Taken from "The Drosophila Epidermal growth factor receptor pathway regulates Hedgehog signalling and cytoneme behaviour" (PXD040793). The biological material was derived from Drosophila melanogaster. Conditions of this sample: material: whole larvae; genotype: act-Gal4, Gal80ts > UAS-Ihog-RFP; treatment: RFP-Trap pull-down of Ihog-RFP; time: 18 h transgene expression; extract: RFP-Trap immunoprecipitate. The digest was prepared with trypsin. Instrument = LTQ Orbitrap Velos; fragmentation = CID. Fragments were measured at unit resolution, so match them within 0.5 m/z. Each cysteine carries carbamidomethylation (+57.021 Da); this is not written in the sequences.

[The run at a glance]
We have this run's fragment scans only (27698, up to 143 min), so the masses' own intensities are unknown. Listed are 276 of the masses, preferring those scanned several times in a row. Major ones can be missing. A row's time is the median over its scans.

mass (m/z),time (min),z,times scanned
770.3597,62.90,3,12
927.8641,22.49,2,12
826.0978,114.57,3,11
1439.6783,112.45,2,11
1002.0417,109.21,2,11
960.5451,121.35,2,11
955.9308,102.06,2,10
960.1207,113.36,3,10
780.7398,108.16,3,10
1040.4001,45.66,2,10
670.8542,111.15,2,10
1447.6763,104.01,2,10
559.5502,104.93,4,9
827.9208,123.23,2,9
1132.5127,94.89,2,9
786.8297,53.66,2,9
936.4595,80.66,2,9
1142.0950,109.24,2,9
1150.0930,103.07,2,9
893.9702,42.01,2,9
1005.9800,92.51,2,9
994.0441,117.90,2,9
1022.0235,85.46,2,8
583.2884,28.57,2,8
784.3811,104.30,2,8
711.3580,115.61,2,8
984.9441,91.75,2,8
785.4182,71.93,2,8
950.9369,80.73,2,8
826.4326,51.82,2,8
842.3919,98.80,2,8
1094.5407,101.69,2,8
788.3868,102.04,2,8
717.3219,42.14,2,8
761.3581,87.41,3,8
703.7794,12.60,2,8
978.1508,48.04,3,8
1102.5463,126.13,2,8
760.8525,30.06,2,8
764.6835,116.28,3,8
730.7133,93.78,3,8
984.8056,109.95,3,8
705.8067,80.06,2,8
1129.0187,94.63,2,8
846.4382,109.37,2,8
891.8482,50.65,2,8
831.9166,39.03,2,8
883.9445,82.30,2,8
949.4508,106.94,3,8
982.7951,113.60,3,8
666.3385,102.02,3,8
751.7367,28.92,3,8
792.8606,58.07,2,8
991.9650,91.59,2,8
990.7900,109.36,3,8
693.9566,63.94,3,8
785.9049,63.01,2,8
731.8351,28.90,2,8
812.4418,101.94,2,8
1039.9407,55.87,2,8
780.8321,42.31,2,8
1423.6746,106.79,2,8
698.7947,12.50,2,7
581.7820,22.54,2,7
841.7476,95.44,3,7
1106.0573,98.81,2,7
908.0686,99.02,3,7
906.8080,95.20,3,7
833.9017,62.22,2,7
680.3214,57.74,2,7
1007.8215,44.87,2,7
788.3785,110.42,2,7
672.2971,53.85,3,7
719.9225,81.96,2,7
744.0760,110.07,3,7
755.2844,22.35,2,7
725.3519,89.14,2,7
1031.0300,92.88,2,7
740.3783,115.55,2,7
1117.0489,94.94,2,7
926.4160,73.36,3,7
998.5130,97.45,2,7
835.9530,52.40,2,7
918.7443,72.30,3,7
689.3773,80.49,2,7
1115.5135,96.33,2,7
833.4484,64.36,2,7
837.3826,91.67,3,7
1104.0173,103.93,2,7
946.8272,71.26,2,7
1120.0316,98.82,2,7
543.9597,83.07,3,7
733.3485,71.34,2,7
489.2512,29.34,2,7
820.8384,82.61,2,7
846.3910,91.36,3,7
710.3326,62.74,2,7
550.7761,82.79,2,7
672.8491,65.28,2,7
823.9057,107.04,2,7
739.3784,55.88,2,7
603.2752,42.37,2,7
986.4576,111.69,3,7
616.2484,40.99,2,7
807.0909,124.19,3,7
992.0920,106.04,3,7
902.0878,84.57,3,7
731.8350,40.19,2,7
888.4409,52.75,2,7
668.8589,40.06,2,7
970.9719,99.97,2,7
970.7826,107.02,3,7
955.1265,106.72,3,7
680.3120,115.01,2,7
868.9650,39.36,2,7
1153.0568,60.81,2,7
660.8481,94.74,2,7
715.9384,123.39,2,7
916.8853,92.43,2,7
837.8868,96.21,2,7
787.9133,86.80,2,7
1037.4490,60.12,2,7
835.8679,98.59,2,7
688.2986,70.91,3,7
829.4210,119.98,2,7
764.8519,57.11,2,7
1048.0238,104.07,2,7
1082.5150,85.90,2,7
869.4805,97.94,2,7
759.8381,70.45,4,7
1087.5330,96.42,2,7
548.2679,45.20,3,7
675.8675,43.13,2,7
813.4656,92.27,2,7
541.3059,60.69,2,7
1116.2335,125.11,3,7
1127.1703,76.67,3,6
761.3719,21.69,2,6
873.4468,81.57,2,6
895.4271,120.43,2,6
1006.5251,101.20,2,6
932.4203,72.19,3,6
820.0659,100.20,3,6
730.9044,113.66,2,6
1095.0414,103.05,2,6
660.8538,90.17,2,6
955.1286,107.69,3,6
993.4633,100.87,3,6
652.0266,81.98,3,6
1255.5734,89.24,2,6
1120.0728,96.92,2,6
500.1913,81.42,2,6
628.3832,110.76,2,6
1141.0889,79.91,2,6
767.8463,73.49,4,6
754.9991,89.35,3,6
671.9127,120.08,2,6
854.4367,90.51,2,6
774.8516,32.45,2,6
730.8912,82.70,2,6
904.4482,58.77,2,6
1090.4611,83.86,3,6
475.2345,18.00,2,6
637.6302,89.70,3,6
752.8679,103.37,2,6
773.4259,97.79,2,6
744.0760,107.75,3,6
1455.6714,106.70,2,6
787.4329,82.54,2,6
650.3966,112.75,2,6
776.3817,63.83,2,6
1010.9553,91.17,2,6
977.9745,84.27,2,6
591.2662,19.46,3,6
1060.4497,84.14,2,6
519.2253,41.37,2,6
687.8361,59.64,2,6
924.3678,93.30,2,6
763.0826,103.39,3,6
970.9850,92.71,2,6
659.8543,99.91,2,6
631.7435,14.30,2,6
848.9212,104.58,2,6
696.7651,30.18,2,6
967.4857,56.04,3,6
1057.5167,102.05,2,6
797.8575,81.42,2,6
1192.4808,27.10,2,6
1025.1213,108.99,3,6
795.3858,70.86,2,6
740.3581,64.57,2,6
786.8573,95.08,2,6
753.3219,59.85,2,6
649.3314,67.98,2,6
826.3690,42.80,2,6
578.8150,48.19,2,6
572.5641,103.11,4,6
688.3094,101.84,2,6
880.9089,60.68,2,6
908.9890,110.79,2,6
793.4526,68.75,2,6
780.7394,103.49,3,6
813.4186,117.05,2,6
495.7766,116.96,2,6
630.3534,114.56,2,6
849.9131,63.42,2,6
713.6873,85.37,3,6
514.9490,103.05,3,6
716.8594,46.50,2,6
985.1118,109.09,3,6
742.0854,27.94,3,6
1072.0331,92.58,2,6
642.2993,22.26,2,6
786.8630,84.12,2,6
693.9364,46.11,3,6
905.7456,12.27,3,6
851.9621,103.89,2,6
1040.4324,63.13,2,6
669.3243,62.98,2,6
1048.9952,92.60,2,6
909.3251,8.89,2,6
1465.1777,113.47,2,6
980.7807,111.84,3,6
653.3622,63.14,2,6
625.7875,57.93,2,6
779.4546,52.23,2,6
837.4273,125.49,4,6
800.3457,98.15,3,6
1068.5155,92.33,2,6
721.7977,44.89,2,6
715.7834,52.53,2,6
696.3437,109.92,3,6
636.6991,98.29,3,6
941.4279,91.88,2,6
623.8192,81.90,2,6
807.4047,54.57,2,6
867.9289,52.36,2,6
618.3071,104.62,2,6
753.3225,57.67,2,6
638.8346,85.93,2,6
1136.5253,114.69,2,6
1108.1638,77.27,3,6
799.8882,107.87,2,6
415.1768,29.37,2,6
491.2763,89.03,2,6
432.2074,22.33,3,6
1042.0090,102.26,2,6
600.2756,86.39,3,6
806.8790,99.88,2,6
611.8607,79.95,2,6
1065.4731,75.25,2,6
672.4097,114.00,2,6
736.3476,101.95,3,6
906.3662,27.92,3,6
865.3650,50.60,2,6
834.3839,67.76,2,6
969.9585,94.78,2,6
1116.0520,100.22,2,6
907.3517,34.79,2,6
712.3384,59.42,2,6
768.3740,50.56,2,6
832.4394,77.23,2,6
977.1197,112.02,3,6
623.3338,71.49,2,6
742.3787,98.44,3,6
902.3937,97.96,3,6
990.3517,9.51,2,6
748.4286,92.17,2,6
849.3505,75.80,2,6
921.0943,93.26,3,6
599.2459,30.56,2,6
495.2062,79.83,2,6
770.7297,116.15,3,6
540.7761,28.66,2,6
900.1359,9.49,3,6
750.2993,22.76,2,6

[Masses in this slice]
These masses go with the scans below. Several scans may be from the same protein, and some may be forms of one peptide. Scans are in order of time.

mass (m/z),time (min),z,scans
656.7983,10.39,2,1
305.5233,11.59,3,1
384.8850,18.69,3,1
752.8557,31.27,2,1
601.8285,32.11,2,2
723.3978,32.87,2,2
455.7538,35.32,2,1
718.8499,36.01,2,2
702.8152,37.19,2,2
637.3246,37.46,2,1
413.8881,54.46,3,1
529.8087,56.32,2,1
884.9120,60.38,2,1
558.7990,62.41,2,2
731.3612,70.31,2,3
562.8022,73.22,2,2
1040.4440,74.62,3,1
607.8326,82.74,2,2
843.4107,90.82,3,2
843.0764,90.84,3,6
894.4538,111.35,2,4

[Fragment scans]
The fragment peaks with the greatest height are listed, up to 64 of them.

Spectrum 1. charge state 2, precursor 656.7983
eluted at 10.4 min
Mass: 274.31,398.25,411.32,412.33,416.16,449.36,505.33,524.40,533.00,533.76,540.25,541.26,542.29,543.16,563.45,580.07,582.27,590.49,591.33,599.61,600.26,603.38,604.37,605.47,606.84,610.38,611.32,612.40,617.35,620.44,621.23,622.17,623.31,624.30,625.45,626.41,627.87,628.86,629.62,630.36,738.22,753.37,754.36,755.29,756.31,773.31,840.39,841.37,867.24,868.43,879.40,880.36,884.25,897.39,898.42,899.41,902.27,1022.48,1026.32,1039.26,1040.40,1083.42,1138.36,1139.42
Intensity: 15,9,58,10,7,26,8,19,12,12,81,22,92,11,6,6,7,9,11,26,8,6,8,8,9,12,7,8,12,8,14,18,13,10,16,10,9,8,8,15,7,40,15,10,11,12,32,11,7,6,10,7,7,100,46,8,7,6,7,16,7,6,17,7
Peptide: GGDGEGSNVEHVR [high, 99%]
Source protein: Cytoplasmic FMR1-interacting protein (Cyfip, Q9VF87)
Explained peaks:
- y3, 411.32
- y4, 540.25
- y6, 753.37
- y7, 840.39
- y8, 897.39
- y8++, 449.36
- y9, 1026.32
- y10, 1083.42
- y10++, 542.29
- b5, 416.16
- b9, 773.31
- b10, 902.27
- b11, 1039.26
- b12, 1138.36
- y8-H2O, 879.40
- b9-NH3, 756.31
- b10-H2O, 884.25
- b11-NH3, 1022.48
- y3 iso1, 412.33
- y4 iso1, 541.26
- y6 iso1, 754.36
- y7 iso1, 841.37
- y8 iso1, 898.42
- b11 iso1, 1040.40
- b12 iso1, 1139.42

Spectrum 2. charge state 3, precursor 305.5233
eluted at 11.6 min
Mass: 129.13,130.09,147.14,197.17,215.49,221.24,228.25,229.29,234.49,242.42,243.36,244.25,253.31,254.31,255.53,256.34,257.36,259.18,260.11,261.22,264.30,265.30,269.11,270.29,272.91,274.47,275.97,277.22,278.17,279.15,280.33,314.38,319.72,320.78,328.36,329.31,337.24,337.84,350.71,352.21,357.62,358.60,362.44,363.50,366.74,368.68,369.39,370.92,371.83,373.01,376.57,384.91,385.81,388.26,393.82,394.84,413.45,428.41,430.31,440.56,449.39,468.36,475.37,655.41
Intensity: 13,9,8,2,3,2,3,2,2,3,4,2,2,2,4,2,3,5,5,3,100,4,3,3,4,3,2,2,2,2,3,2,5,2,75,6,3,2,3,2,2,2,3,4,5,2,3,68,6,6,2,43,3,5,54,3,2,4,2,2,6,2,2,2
Peptide: QQRNKLK [high, 99%]
Source protein: Black match, isoform H (bma, A0A6M3Q8Y2)
Explained peaks:
- y1, 147.14
- y3, 388.26
- y6++, 393.82
- b4++, 264.30
- b5++, 328.36
- b6++, 384.91
- y1-H2O or b2++, 129.13

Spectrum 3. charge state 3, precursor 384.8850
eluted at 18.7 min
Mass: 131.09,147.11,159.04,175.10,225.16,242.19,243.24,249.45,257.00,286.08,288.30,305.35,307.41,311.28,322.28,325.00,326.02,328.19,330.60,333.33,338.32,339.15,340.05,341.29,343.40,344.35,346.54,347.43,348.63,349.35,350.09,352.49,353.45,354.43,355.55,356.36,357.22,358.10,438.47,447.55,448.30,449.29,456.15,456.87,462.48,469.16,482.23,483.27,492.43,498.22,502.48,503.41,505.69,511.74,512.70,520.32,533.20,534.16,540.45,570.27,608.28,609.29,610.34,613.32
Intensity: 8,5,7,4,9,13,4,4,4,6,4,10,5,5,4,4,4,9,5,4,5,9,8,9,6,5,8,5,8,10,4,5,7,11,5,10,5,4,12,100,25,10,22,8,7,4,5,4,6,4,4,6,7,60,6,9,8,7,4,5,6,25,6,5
Peptide: LQQAVDHLTK [fairly high, 95%]
Source protein: N(Alpha)-acetyltransferase 15/16, isoform A (Naa15-16, Q9VWI2)
Explained peaks:
- y1, 147.11
- y4, 498.22
- y5, 613.32
- y8++, 456.15
- y9++, 520.32
- b2, 242.19
- b5, 540.45
- b6++, 328.19
- b2-NH3, 225.16
- y9-H2O++ or y9-NH3++, 511.74

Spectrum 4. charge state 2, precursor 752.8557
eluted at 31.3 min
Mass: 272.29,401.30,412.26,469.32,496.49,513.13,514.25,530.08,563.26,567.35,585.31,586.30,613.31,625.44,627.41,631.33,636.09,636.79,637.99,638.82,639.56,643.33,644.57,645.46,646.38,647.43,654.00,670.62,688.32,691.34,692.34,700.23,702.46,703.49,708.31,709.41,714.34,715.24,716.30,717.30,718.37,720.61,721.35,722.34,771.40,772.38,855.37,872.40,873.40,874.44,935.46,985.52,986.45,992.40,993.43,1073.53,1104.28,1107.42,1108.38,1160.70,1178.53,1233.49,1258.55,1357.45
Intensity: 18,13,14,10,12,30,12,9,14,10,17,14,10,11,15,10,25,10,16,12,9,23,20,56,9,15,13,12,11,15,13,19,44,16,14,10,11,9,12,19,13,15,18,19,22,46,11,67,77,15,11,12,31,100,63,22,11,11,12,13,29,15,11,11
Peptide: TPQADPHDLEEPR [high, 99%]
Source protein: Uncharacterized protein DmX (Rbcn-3A, Q24593)
Explained peaks:
- y2, 272.29
- y3, 401.30
- y4, 530.08
- y5, 643.33
- y8, 992.40
- y9, 1107.42
- y10, 1178.53
- y11++, 654.00
- y12++, 702.46
- b5, 513.13
- b11, 1233.49
- b5 iso1, 514.25
- y8 iso1, 993.43

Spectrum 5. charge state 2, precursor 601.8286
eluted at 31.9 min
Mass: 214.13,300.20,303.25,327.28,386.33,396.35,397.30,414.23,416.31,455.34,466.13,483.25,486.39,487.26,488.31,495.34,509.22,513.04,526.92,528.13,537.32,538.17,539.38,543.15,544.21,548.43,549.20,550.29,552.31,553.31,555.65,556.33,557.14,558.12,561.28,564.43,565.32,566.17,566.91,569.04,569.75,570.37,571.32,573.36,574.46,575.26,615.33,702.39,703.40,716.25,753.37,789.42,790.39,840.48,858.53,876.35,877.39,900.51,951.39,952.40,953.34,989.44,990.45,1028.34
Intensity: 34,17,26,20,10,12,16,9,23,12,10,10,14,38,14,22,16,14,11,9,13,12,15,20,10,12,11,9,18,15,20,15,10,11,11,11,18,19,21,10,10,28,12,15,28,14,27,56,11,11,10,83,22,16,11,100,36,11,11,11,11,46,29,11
Peptide: VNLSSSQAIQR [high, 99%]
Source protein: Cytoplasmic FMR1-interacting protein (Cyfip, Q9VF87)
Explained peaks:
- y2, 303.25
- y3, 416.31
- y4, 487.26
- y5, 615.33
- y6, 702.39
- y7, 789.42
- y8, 876.35
- y9, 989.44
- y9++, 495.34
- y10++, 552.31
- b2, 214.13
- b3, 327.28
- b4, 414.23
- b9, 900.51
- b4-NH3, 397.30
- b5-H2O, 483.25
- b6-H2O, 570.37
- a4 or y7-H2O++, 386.33
- y4 iso1, 488.31
- b6-H2O iso1, 571.32
- y6 iso1, 703.40
- y7 iso1, 790.39
- y8 iso1, 877.39
- y9 iso1, 990.45

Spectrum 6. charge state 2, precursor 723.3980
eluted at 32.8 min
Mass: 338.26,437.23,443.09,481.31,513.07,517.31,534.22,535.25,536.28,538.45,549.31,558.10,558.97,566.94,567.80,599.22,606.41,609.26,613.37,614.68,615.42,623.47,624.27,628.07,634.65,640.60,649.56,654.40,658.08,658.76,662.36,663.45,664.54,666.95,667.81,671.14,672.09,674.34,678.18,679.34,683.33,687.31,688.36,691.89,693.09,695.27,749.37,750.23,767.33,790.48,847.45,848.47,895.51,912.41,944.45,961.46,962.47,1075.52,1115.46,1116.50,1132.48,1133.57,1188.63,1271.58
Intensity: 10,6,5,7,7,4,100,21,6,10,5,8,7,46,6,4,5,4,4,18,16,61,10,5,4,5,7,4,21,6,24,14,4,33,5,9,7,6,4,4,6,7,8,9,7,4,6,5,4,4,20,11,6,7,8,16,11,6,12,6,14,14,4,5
Peptide: ISIGNNGQKPVYR [high, 99%]
Source protein: RNA polymerase-associated protein Rtf1 (Rtf1, Q9W261)
Explained peaks:
- y2, 338.26
- y3, 437.23
- y4, 534.22
- y5, 662.36
- y6, 790.48
- y7, 847.45
- y8, 961.46
- y8++, 481.31
- y9, 1075.52
- y9++, 538.45
- y10, 1132.48
- y10++, 566.94
- y11++, 623.47
- y12++, 666.95
- b6, 599.22
- b9, 912.41
- b12, 1271.58
- y4-NH3, 517.31
- y8-NH3, 944.45
- y10-NH3, 1115.46
- b8-NH3, 767.33
- b9-NH3, 895.51
- y4 iso1, 535.25
- y7 iso1, 848.47
- y8 iso1, 962.47
- y10-NH3 iso1, 1116.50

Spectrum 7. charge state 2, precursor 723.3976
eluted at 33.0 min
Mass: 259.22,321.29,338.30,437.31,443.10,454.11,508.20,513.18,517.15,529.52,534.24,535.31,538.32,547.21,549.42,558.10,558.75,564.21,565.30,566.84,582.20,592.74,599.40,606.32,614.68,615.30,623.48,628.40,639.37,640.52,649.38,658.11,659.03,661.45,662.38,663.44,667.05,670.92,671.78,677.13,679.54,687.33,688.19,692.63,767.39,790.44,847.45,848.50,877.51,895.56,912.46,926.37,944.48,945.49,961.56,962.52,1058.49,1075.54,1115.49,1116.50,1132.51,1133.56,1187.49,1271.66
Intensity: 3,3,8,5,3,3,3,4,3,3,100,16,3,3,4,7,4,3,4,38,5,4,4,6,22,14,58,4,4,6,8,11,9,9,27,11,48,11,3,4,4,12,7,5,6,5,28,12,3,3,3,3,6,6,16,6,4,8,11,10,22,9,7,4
The same precursor as scan 6 and at about the same time. The peaks in common include scan 6's y7, y8, y9, y9++, y10, y10++, y11++ and y12++.
Peptide: ISIGNNGQKPVYR [high, 99%]
Source protein: RNA polymerase-associated protein Rtf1 (Rtf1, Q9W261)
Explained peaks:
- y2, 338.30
- y3, 437.31
- y4, 534.24
- y5, 662.38
- y6, 790.44
- y7, 847.45
- y8, 961.56
- y9, 1075.54
- y9++, 538.32
- y10, 1132.51
- y10++, 566.84
- y11++, 623.48
- y12++, 667.05
- b6, 599.40
- b9, 912.46
- b12, 1271.66
- y8-NH3, 944.48
- y9-NH3, 1058.49
- y10-NH3, 1115.49
- b6-NH3, 582.20
- b7-NH3, 639.37
- b8-NH3, 767.39
- b9-NH3, 895.56
- y4 iso1, 535.31
- y5 iso1, 663.44
- y7 iso1, 848.50
- y8 iso1, 962.52
- y10-NH3 iso1, 1116.50
- y10 iso1, 1133.56

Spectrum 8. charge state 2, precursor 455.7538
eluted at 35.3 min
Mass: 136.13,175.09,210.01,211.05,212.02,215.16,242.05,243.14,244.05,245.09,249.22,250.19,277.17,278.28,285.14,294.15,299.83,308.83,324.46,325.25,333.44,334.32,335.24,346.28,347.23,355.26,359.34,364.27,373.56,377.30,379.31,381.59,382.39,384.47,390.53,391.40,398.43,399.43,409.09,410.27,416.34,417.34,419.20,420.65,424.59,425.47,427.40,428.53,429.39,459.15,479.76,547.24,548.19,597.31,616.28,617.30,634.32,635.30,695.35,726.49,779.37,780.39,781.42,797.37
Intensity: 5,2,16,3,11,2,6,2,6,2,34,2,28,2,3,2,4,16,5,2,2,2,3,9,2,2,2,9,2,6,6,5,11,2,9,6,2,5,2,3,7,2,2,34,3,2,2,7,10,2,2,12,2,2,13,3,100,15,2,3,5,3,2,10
Peptide: IYSLGTTR [high, 99%]
Source protein: RNA polymerase-associated protein Rtf1 (Rtf1, Q9W261)
Explained peaks:
- y1, 175.09
- y3, 377.30
- y5, 547.24
- y6, 634.32
- y7, 797.37
- b2, 277.17
- b3, 364.27
- y6-H2O, 616.28
- y6-H2O++, 308.83
- y7-H2O, 779.37
- b3-H2O, 346.28
- b4-H2O, 459.15
- a2, 249.22
- imm Y, 136.13
- y5 iso1, 548.19

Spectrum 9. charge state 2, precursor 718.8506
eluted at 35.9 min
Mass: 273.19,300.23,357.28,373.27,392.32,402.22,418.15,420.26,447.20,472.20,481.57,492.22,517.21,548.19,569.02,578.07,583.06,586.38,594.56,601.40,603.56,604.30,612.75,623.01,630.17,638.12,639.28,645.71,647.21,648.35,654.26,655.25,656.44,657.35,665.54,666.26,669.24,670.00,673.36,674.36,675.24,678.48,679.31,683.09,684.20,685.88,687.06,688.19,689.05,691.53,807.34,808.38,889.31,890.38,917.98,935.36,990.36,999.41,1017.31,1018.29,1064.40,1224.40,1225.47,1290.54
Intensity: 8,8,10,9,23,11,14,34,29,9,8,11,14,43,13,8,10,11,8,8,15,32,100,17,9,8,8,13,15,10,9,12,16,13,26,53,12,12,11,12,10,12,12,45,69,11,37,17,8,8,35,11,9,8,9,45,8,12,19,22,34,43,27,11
Peptide: VICEQCVTSNVK [high, 99%]
Source protein: Simjang, isoform E (simj, M9PF79)
Explained peaks:
- y4, 447.20
- y5, 548.19
- y6, 647.21
- y7, 807.34
- y8, 935.36
- y9, 1064.40
- y10, 1224.40
- y10++, 612.75
- y11++, 669.24
- b5, 630.17
- b7, 889.31
- b8, 990.36
- b11, 1290.54
- y7 iso1, 808.38
- y10 iso1, 1225.47

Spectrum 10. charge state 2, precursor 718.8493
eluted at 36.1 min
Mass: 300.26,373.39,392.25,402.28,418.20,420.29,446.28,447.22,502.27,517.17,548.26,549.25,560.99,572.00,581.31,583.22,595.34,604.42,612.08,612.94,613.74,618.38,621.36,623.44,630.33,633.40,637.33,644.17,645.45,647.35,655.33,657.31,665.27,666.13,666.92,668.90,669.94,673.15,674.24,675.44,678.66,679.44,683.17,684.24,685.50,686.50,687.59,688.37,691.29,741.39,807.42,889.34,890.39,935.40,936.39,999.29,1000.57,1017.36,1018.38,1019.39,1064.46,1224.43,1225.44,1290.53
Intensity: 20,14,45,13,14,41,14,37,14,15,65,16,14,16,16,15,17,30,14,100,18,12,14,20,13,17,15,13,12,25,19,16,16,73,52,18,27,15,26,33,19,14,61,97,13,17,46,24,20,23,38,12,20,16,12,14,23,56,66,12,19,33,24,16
Same precursor as scan 9 and at about the same time. Recurring here: scan 9's y4, y5, y6, y7, y8, y9, y10 and y10++.
Peptide: VICEQCVTSNVK [high, 99%]
Source protein: Simjang, isoform E (simj, M9PF79)
Explained peaks:
- y4, 447.22
- y5, 548.26
- y6, 647.35
- y7, 807.42
- y8, 935.40
- y9, 1064.46
- y10, 1224.43
- y10++, 612.94
- b4, 502.27
- b7, 889.34
- b11, 1290.53
- b5 or y6-NH3, 630.33
- y5 iso1, 549.25
- y10 iso1, 1225.44

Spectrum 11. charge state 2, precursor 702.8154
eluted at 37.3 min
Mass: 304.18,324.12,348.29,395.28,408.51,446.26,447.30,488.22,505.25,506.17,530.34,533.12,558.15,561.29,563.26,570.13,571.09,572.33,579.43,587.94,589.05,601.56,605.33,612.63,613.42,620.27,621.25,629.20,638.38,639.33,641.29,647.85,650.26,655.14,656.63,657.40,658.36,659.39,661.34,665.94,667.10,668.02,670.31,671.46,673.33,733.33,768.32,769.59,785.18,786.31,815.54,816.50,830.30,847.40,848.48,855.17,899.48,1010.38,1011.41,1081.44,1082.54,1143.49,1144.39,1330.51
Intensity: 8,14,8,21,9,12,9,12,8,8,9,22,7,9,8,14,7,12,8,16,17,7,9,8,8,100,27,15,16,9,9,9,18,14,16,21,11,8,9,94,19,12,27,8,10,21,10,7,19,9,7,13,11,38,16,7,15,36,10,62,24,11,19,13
Peptide: YCAYNISGGASGGK [high, 99%]
Source protein: Signal recognition particle subunit SRP68 (Srp68, Q9VSS2)
Explained peaks:
- y7, 533.12
- y8, 620.27
- y9, 733.33
- y10, 847.40
- y11, 1010.38
- y12, 1081.44
- b2, 324.12
- b4, 558.15
- b6, 785.18
- b11, 1144.39
- y10-NH3, 830.30
- b5-NH3, 655.14
- b6-NH3, 768.32
- b7-NH3, 855.17
- b6 iso1, 786.31
- y10 iso1, 848.48
- y11 iso1, 1011.41
- y12 iso1, 1082.54

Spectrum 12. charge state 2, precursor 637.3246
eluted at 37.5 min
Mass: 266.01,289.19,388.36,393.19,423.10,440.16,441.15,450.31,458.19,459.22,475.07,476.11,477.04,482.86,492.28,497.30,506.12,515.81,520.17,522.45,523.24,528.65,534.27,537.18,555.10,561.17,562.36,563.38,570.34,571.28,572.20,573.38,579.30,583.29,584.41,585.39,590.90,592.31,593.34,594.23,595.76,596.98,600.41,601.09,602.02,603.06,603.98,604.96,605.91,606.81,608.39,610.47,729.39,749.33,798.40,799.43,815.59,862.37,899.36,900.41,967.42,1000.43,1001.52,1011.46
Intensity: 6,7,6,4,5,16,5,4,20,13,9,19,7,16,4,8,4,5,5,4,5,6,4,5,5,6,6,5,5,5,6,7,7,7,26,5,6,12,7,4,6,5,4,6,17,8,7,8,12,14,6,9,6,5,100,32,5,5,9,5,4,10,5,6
Peptide: SGETTPELAVNR [high, 99%]
Source protein: Uncharacterized protein DmX (Rbcn-3A, Q24593)
Explained peaks:
- y2, 289.19
- y4, 459.22
- y5, 572.20
- y7, 798.40
- y8, 899.36
- y9, 1000.43
- b5, 476.11
- b5-H2O, 458.19
- b6-H2O, 555.10
- b10-H2O, 967.42
- b5 iso1, 477.04
- y7 iso1, 799.43
- y8 iso1, 900.41
- y9 iso1, 1001.52

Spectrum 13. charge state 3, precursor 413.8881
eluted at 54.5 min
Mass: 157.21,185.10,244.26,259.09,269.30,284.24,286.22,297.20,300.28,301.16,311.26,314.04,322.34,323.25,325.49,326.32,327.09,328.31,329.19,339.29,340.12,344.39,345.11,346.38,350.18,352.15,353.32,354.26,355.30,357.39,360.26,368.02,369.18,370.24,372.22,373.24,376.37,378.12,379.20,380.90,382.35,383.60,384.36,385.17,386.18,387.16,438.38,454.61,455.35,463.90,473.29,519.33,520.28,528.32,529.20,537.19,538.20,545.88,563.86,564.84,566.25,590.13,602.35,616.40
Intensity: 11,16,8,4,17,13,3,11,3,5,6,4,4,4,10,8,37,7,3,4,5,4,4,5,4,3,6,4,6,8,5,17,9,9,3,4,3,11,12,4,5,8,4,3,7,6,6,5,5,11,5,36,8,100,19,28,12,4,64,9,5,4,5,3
Peptide: LAEEFIPHQR [high, 99%]
Source protein: Membrane-associated protein Hem (Hem, P55162)
Explained peaks:
- y4, 537.19
- y4++, 269.30
- y7++, 463.90
- y8++, 528.32
- y9++, 563.86
- b2, 185.10
- a2 or y1-H2O, 157.21
- y4-H2O or y8-H2O++, 519.33
- y4 iso1, 538.20

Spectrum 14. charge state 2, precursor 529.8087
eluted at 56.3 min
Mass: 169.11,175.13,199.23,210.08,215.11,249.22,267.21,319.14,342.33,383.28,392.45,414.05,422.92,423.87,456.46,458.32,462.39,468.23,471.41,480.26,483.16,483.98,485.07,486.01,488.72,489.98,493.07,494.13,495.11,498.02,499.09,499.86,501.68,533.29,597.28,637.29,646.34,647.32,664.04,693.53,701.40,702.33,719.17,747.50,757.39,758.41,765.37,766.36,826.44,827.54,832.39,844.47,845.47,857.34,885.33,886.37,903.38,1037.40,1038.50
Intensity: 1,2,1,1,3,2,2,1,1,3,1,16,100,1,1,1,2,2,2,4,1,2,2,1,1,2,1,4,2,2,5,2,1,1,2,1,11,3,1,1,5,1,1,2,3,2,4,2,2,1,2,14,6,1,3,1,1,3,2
Peptide: VDPTLATTLK [high, 99%]
Source protein: Membrane-associated protein Hem (Hem, P55162)
Explained peaks:
- y4, 462.39
- y5++, 267.21
- y6, 646.34
- y7, 747.50
- y8, 844.47
- y8++, 422.92
- y9++, 480.26
- b2, 215.11
- y8-H2O, 826.44
- y8-H2O++, 414.05
- y6 iso1, 647.32
- y8 iso1, 845.47

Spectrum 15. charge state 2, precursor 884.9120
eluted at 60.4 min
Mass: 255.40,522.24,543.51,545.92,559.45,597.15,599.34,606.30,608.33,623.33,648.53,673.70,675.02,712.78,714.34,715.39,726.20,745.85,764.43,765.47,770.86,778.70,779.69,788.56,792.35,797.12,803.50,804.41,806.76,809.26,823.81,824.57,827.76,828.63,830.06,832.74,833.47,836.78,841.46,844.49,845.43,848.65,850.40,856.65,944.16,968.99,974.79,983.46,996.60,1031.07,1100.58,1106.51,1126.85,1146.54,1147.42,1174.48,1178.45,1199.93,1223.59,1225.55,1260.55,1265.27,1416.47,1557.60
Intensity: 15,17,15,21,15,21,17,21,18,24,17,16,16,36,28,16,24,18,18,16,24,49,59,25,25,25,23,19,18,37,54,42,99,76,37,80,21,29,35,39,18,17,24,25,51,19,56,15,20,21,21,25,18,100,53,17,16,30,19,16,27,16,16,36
Peptide: no reliable match

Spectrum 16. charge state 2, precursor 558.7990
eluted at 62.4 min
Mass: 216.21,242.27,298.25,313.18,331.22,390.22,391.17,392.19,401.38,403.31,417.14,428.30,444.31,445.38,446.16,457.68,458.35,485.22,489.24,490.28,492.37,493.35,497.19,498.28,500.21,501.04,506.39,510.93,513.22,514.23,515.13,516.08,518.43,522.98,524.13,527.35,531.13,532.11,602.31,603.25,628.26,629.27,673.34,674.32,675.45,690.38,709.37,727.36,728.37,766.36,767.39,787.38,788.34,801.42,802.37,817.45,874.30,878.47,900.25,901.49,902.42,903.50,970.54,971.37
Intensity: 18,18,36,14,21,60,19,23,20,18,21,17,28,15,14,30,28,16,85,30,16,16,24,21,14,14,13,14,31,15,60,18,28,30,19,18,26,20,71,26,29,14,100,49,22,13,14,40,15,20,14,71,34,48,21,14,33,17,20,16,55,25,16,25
Peptide: DSLQAIVNEK [high, 99%]
Source protein: Medium-chain acyl-CoA ligase ACSF2, mitochondrial (Acsf2, Q9VMR6)
Explained peaks:
- y3, 390.22
- y4, 489.24
- y5, 602.31
- y6, 673.34
- y7, 801.42
- y7++, 401.38
- b4, 444.31
- b5, 515.13
- b6, 628.26
- b7, 727.36
- b9, 970.54
- b5-H2O, 497.19
- b7-H2O, 709.37
- y3 iso1, 391.17
- y4 iso1, 490.28
- b5 iso1, 516.08
- y5 iso1, 603.25
- b6 iso1, 629.27
- y6 iso1, 674.32
- b7 iso1, 728.37
- y7 iso1, 802.37

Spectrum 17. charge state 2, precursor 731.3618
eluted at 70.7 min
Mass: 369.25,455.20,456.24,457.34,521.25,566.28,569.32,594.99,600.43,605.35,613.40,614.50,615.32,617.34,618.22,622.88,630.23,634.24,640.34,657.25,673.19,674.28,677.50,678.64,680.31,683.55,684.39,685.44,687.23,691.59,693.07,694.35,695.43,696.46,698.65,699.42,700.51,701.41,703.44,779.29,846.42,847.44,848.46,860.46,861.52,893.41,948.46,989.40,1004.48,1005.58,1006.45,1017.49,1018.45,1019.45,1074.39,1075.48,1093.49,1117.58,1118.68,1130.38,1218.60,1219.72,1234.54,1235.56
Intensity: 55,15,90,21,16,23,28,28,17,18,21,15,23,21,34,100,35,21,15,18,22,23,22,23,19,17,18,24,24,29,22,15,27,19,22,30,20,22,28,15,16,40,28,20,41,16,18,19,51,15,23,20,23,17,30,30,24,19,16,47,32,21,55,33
Peptide: VQCNLDYISPPR [high, 99%]
Source protein: Staphylococcal nuclease domain-containing protein 1 (Tudor-SN, Q9W0S7)
Explained peaks:
- y3, 369.25
- y4, 456.24
- y5, 569.32
- y7, 847.44
- y9, 1074.39
- y10, 1234.54
- y10++, 618.22
- b5, 615.32
- b7, 893.41
- b8, 1006.45
- b9, 1093.49
- b8-NH3, 989.40
- y4 iso1, 457.34
- y7 iso1, 848.46
- y10 iso1, 1235.56

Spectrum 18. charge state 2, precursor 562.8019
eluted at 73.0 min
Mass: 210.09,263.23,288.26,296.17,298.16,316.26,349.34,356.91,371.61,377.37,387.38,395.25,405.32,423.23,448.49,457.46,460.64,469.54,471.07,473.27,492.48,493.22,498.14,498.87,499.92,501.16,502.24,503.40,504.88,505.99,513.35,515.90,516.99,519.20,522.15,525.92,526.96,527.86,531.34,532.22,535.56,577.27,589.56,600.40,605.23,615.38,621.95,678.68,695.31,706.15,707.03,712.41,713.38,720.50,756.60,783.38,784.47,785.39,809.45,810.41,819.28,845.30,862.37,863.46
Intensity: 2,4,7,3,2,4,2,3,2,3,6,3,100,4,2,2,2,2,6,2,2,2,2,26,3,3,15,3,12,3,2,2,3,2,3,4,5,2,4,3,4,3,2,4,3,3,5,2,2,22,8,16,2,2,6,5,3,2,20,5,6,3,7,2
Peptide: EGEPPIDVLR [high, 99%]
Source protein: Neurochondrin homolog (Neurochondrin, Q9VI25)
Explained peaks:
- y3, 387.38
- y4, 502.24
- y5, 615.38
- y6, 712.41
- y7, 809.45
- y7++, 405.32
- b3, 316.26
- b3-H2O, 298.16
- b4-H2O, 395.25
- b6-H2O, 605.23
- y4 iso1, 503.40
- y6 iso1, 713.38
- y7 iso1, 810.41

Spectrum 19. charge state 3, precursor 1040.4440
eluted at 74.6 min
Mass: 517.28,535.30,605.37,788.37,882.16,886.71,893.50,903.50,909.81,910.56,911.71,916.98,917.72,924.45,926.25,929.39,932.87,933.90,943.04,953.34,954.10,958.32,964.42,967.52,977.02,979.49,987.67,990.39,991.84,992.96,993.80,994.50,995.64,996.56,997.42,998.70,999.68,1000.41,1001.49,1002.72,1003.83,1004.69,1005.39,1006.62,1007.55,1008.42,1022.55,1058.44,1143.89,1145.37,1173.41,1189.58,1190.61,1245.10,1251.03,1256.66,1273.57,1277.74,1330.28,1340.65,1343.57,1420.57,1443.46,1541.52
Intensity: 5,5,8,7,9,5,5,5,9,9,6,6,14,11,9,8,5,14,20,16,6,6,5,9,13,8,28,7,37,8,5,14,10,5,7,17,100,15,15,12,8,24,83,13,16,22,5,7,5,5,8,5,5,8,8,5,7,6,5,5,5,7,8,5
Peptide: unknown

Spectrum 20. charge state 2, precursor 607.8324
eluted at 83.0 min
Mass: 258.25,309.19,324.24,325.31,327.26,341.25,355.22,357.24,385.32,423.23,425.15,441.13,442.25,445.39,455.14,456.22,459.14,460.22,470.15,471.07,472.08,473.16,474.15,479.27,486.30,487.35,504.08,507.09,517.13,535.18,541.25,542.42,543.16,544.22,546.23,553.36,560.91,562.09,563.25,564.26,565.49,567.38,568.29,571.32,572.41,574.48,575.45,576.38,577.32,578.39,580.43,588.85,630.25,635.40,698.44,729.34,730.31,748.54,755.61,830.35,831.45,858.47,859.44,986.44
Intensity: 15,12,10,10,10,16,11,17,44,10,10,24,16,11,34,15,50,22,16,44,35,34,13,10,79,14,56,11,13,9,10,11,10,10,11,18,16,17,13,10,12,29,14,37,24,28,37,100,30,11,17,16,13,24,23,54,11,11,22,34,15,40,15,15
Peptide: DAAVCLVTPLR [high, 99%]
Source protein: BcDNA.GH08860 (Tps1, Q9Y119)
Explained peaks:
- y3, 385.32
- y4, 486.30
- y6, 698.44
- y7, 858.47
- y8++, 479.27
- b4, 357.24
- b5, 517.13
- b6, 630.25
- b7, 729.34
- b8, 830.35
- y5-H2O, 567.38
- y4 iso1, 487.35
- b7 iso1, 730.31
- b8 iso1, 831.45
- y7 iso1, 859.44

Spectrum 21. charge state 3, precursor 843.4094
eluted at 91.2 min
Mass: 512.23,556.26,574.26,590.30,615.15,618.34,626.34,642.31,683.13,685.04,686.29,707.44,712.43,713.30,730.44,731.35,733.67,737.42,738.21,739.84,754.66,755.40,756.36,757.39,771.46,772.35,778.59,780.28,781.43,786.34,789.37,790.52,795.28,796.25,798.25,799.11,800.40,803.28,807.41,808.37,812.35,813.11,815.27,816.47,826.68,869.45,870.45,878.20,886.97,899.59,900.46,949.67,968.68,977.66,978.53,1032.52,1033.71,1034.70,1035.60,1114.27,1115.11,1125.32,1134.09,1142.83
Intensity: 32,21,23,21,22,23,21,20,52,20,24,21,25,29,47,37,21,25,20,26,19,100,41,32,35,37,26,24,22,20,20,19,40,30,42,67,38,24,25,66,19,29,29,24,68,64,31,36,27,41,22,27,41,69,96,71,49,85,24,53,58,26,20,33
Peptide: AGATCIGVIEHDGTLYNPEGIDPK picked at isotope +1 [fairly high, 90%]
Source protein: Glutamate dehydrogenase, mitochondrial (Gdh, P54385)
Explained peaks:
- y7, 755.40
- y8, 869.45
- y9, 1032.52
- y14++, 778.59
- y16++, 899.59
- y18++, 977.66
- y20++, 1114.27
- b6, 574.26
- b8, 730.44
- b17++, 886.97
- b22++, 1142.83
- b6-H2O, 556.26
- b8-H2O, 712.43
- y7 iso1, 756.36
- y8 iso1, 870.45
- y9 iso1, 1033.71

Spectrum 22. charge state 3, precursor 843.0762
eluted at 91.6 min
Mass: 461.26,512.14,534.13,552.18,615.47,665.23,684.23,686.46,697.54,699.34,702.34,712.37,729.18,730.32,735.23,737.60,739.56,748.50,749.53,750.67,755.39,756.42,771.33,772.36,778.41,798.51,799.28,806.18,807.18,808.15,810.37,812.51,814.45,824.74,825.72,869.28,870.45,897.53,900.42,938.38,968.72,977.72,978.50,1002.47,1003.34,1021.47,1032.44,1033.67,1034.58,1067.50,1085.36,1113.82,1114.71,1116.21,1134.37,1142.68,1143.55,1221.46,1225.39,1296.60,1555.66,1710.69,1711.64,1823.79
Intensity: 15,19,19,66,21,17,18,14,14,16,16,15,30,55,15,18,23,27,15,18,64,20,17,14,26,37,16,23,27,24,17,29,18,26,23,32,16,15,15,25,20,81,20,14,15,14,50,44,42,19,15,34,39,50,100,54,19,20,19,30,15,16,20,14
Peptide: AGATCIGVIEHDGTLYNPEGIDPK [fairly high, 90%]
Source protein: Glutamate dehydrogenase, mitochondrial (Gdh, P54385)
Explained peaks:
- y7, 755.39
- y8, 869.28
- y9, 1032.44
- y14, 1555.66
- y14++, 778.41
- y18++, 977.72
- y20++, 1113.82
- b5, 461.26
- b8, 730.32
- b15++, 748.50
- b21++, 1085.36
- b22++, 1142.68
- y5-NH3, 512.14
- b8-H2O, 712.37
- b15-H2O++, 739.56
- a8, 702.34
- y7 iso1, 756.42
- y8 iso1, 870.45

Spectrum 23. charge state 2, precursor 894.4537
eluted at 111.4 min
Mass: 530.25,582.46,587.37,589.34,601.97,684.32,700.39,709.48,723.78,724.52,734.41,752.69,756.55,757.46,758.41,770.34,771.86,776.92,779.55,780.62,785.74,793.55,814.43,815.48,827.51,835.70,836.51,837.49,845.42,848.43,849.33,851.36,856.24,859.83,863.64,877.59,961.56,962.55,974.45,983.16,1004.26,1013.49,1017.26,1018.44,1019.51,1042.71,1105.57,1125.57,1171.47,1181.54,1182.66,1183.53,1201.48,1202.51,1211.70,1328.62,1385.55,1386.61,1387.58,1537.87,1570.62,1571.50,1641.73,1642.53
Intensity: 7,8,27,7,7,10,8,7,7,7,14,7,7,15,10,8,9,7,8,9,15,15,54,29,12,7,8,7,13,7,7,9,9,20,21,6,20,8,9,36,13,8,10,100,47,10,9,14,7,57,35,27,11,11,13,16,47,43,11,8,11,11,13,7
Peptide: DSTVGFYGFGGIGQAIAK [high, 99%]
Source protein: Glyoxylate reductase/hydroxypyruvate reductase (CG9331-RA, C6TP73)
Explained peaks:
- y5, 530.25
- y6, 587.37
- y7, 700.39
- y8, 757.46
- y9, 814.43
- y10, 961.56
- y11, 1018.44
- y12, 1181.54
- y13, 1328.62
- y14, 1385.55
- y16++, 793.55
- b7, 770.34
- b9, 974.45
- b12, 1201.48
- b16, 1570.62
- b17, 1641.73
- b6-H2O, 589.34
- b10-H2O, 1013.49
- y9 iso1, 815.48
- y10 iso1, 962.55
- y11 iso1, 1019.51
- y12 iso1, 1182.66
- b16 iso1, 1571.50
- b17 iso1, 1642.53

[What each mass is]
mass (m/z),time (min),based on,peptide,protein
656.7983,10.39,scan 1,GGDGEGSNVEHVR,Cyfip
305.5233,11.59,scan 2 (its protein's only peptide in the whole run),QQRNKLK,bma (rests on one peptide)
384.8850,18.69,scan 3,LQQAVDHLTK,Naa15-16
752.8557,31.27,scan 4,TPQADPHDLEEPR,Rbcn-3A
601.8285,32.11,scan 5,VNLSSSQAIQR,Cyfip
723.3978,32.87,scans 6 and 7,ISIGNNGQKPVYR,Rtf1
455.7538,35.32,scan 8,IYSLGTTR,Rtf1
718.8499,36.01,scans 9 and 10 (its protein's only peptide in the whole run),VICEQCVTSNVK,simj (rests on one peptide)
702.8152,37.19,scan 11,YCAYNISGGASGGK,Srp68
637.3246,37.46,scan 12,SGETTPELAVNR,Rbcn-3A
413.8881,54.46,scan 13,LAEEFIPHQR,Hem
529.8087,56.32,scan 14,VDPTLATTLK,Hem
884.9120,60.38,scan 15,no label,-
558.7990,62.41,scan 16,DSLQAIVNEK,Acsf2
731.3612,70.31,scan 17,VQCNLDYISPPR,Tudor-SN
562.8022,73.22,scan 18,EGEPPIDVLR,Neurochondrin
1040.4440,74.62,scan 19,no label,-
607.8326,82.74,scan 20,DAAVCLVTPLR,Tps1
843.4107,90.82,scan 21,AGATCIGVIEHDGTLYNPEGIDPK picked at isotope +1,Gdh
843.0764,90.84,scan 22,AGATCIGVIEHDGTLYNPEGIDPK,Gdh
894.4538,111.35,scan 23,DSTVGFYGFGGIGQAIAK,Glyoxylate reductase/hydroxypyruvate reductase (C6TP73)

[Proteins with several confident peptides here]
- Scans 1 and 5: 2 peptides of Cytoplasmic FMR1-interacting protein (Cyfip, Q9VF87). These scans cover residues 888-898 and 1250-1262 of its 1291 residues.
- Scans 4 and 12: 2 peptides of Uncharacterized protein DmX (Rbcn-3A, Q24593). These scans cover residues 1037-1049 and 1362-1373 of its 3429 residues.
- Scans 6, 7 and 8: 2 peptides of RNA polymerase-associated protein Rtf1 (Rtf1, Q9W261). These scans cover residues 464-476 and 489-496 of its 775 residues.
- Scans 13 and 14: 2 peptides of Membrane-associated protein Hem (Hem, P55162). These scans cover residues 187-196 and 968-977 of its 1126 residues.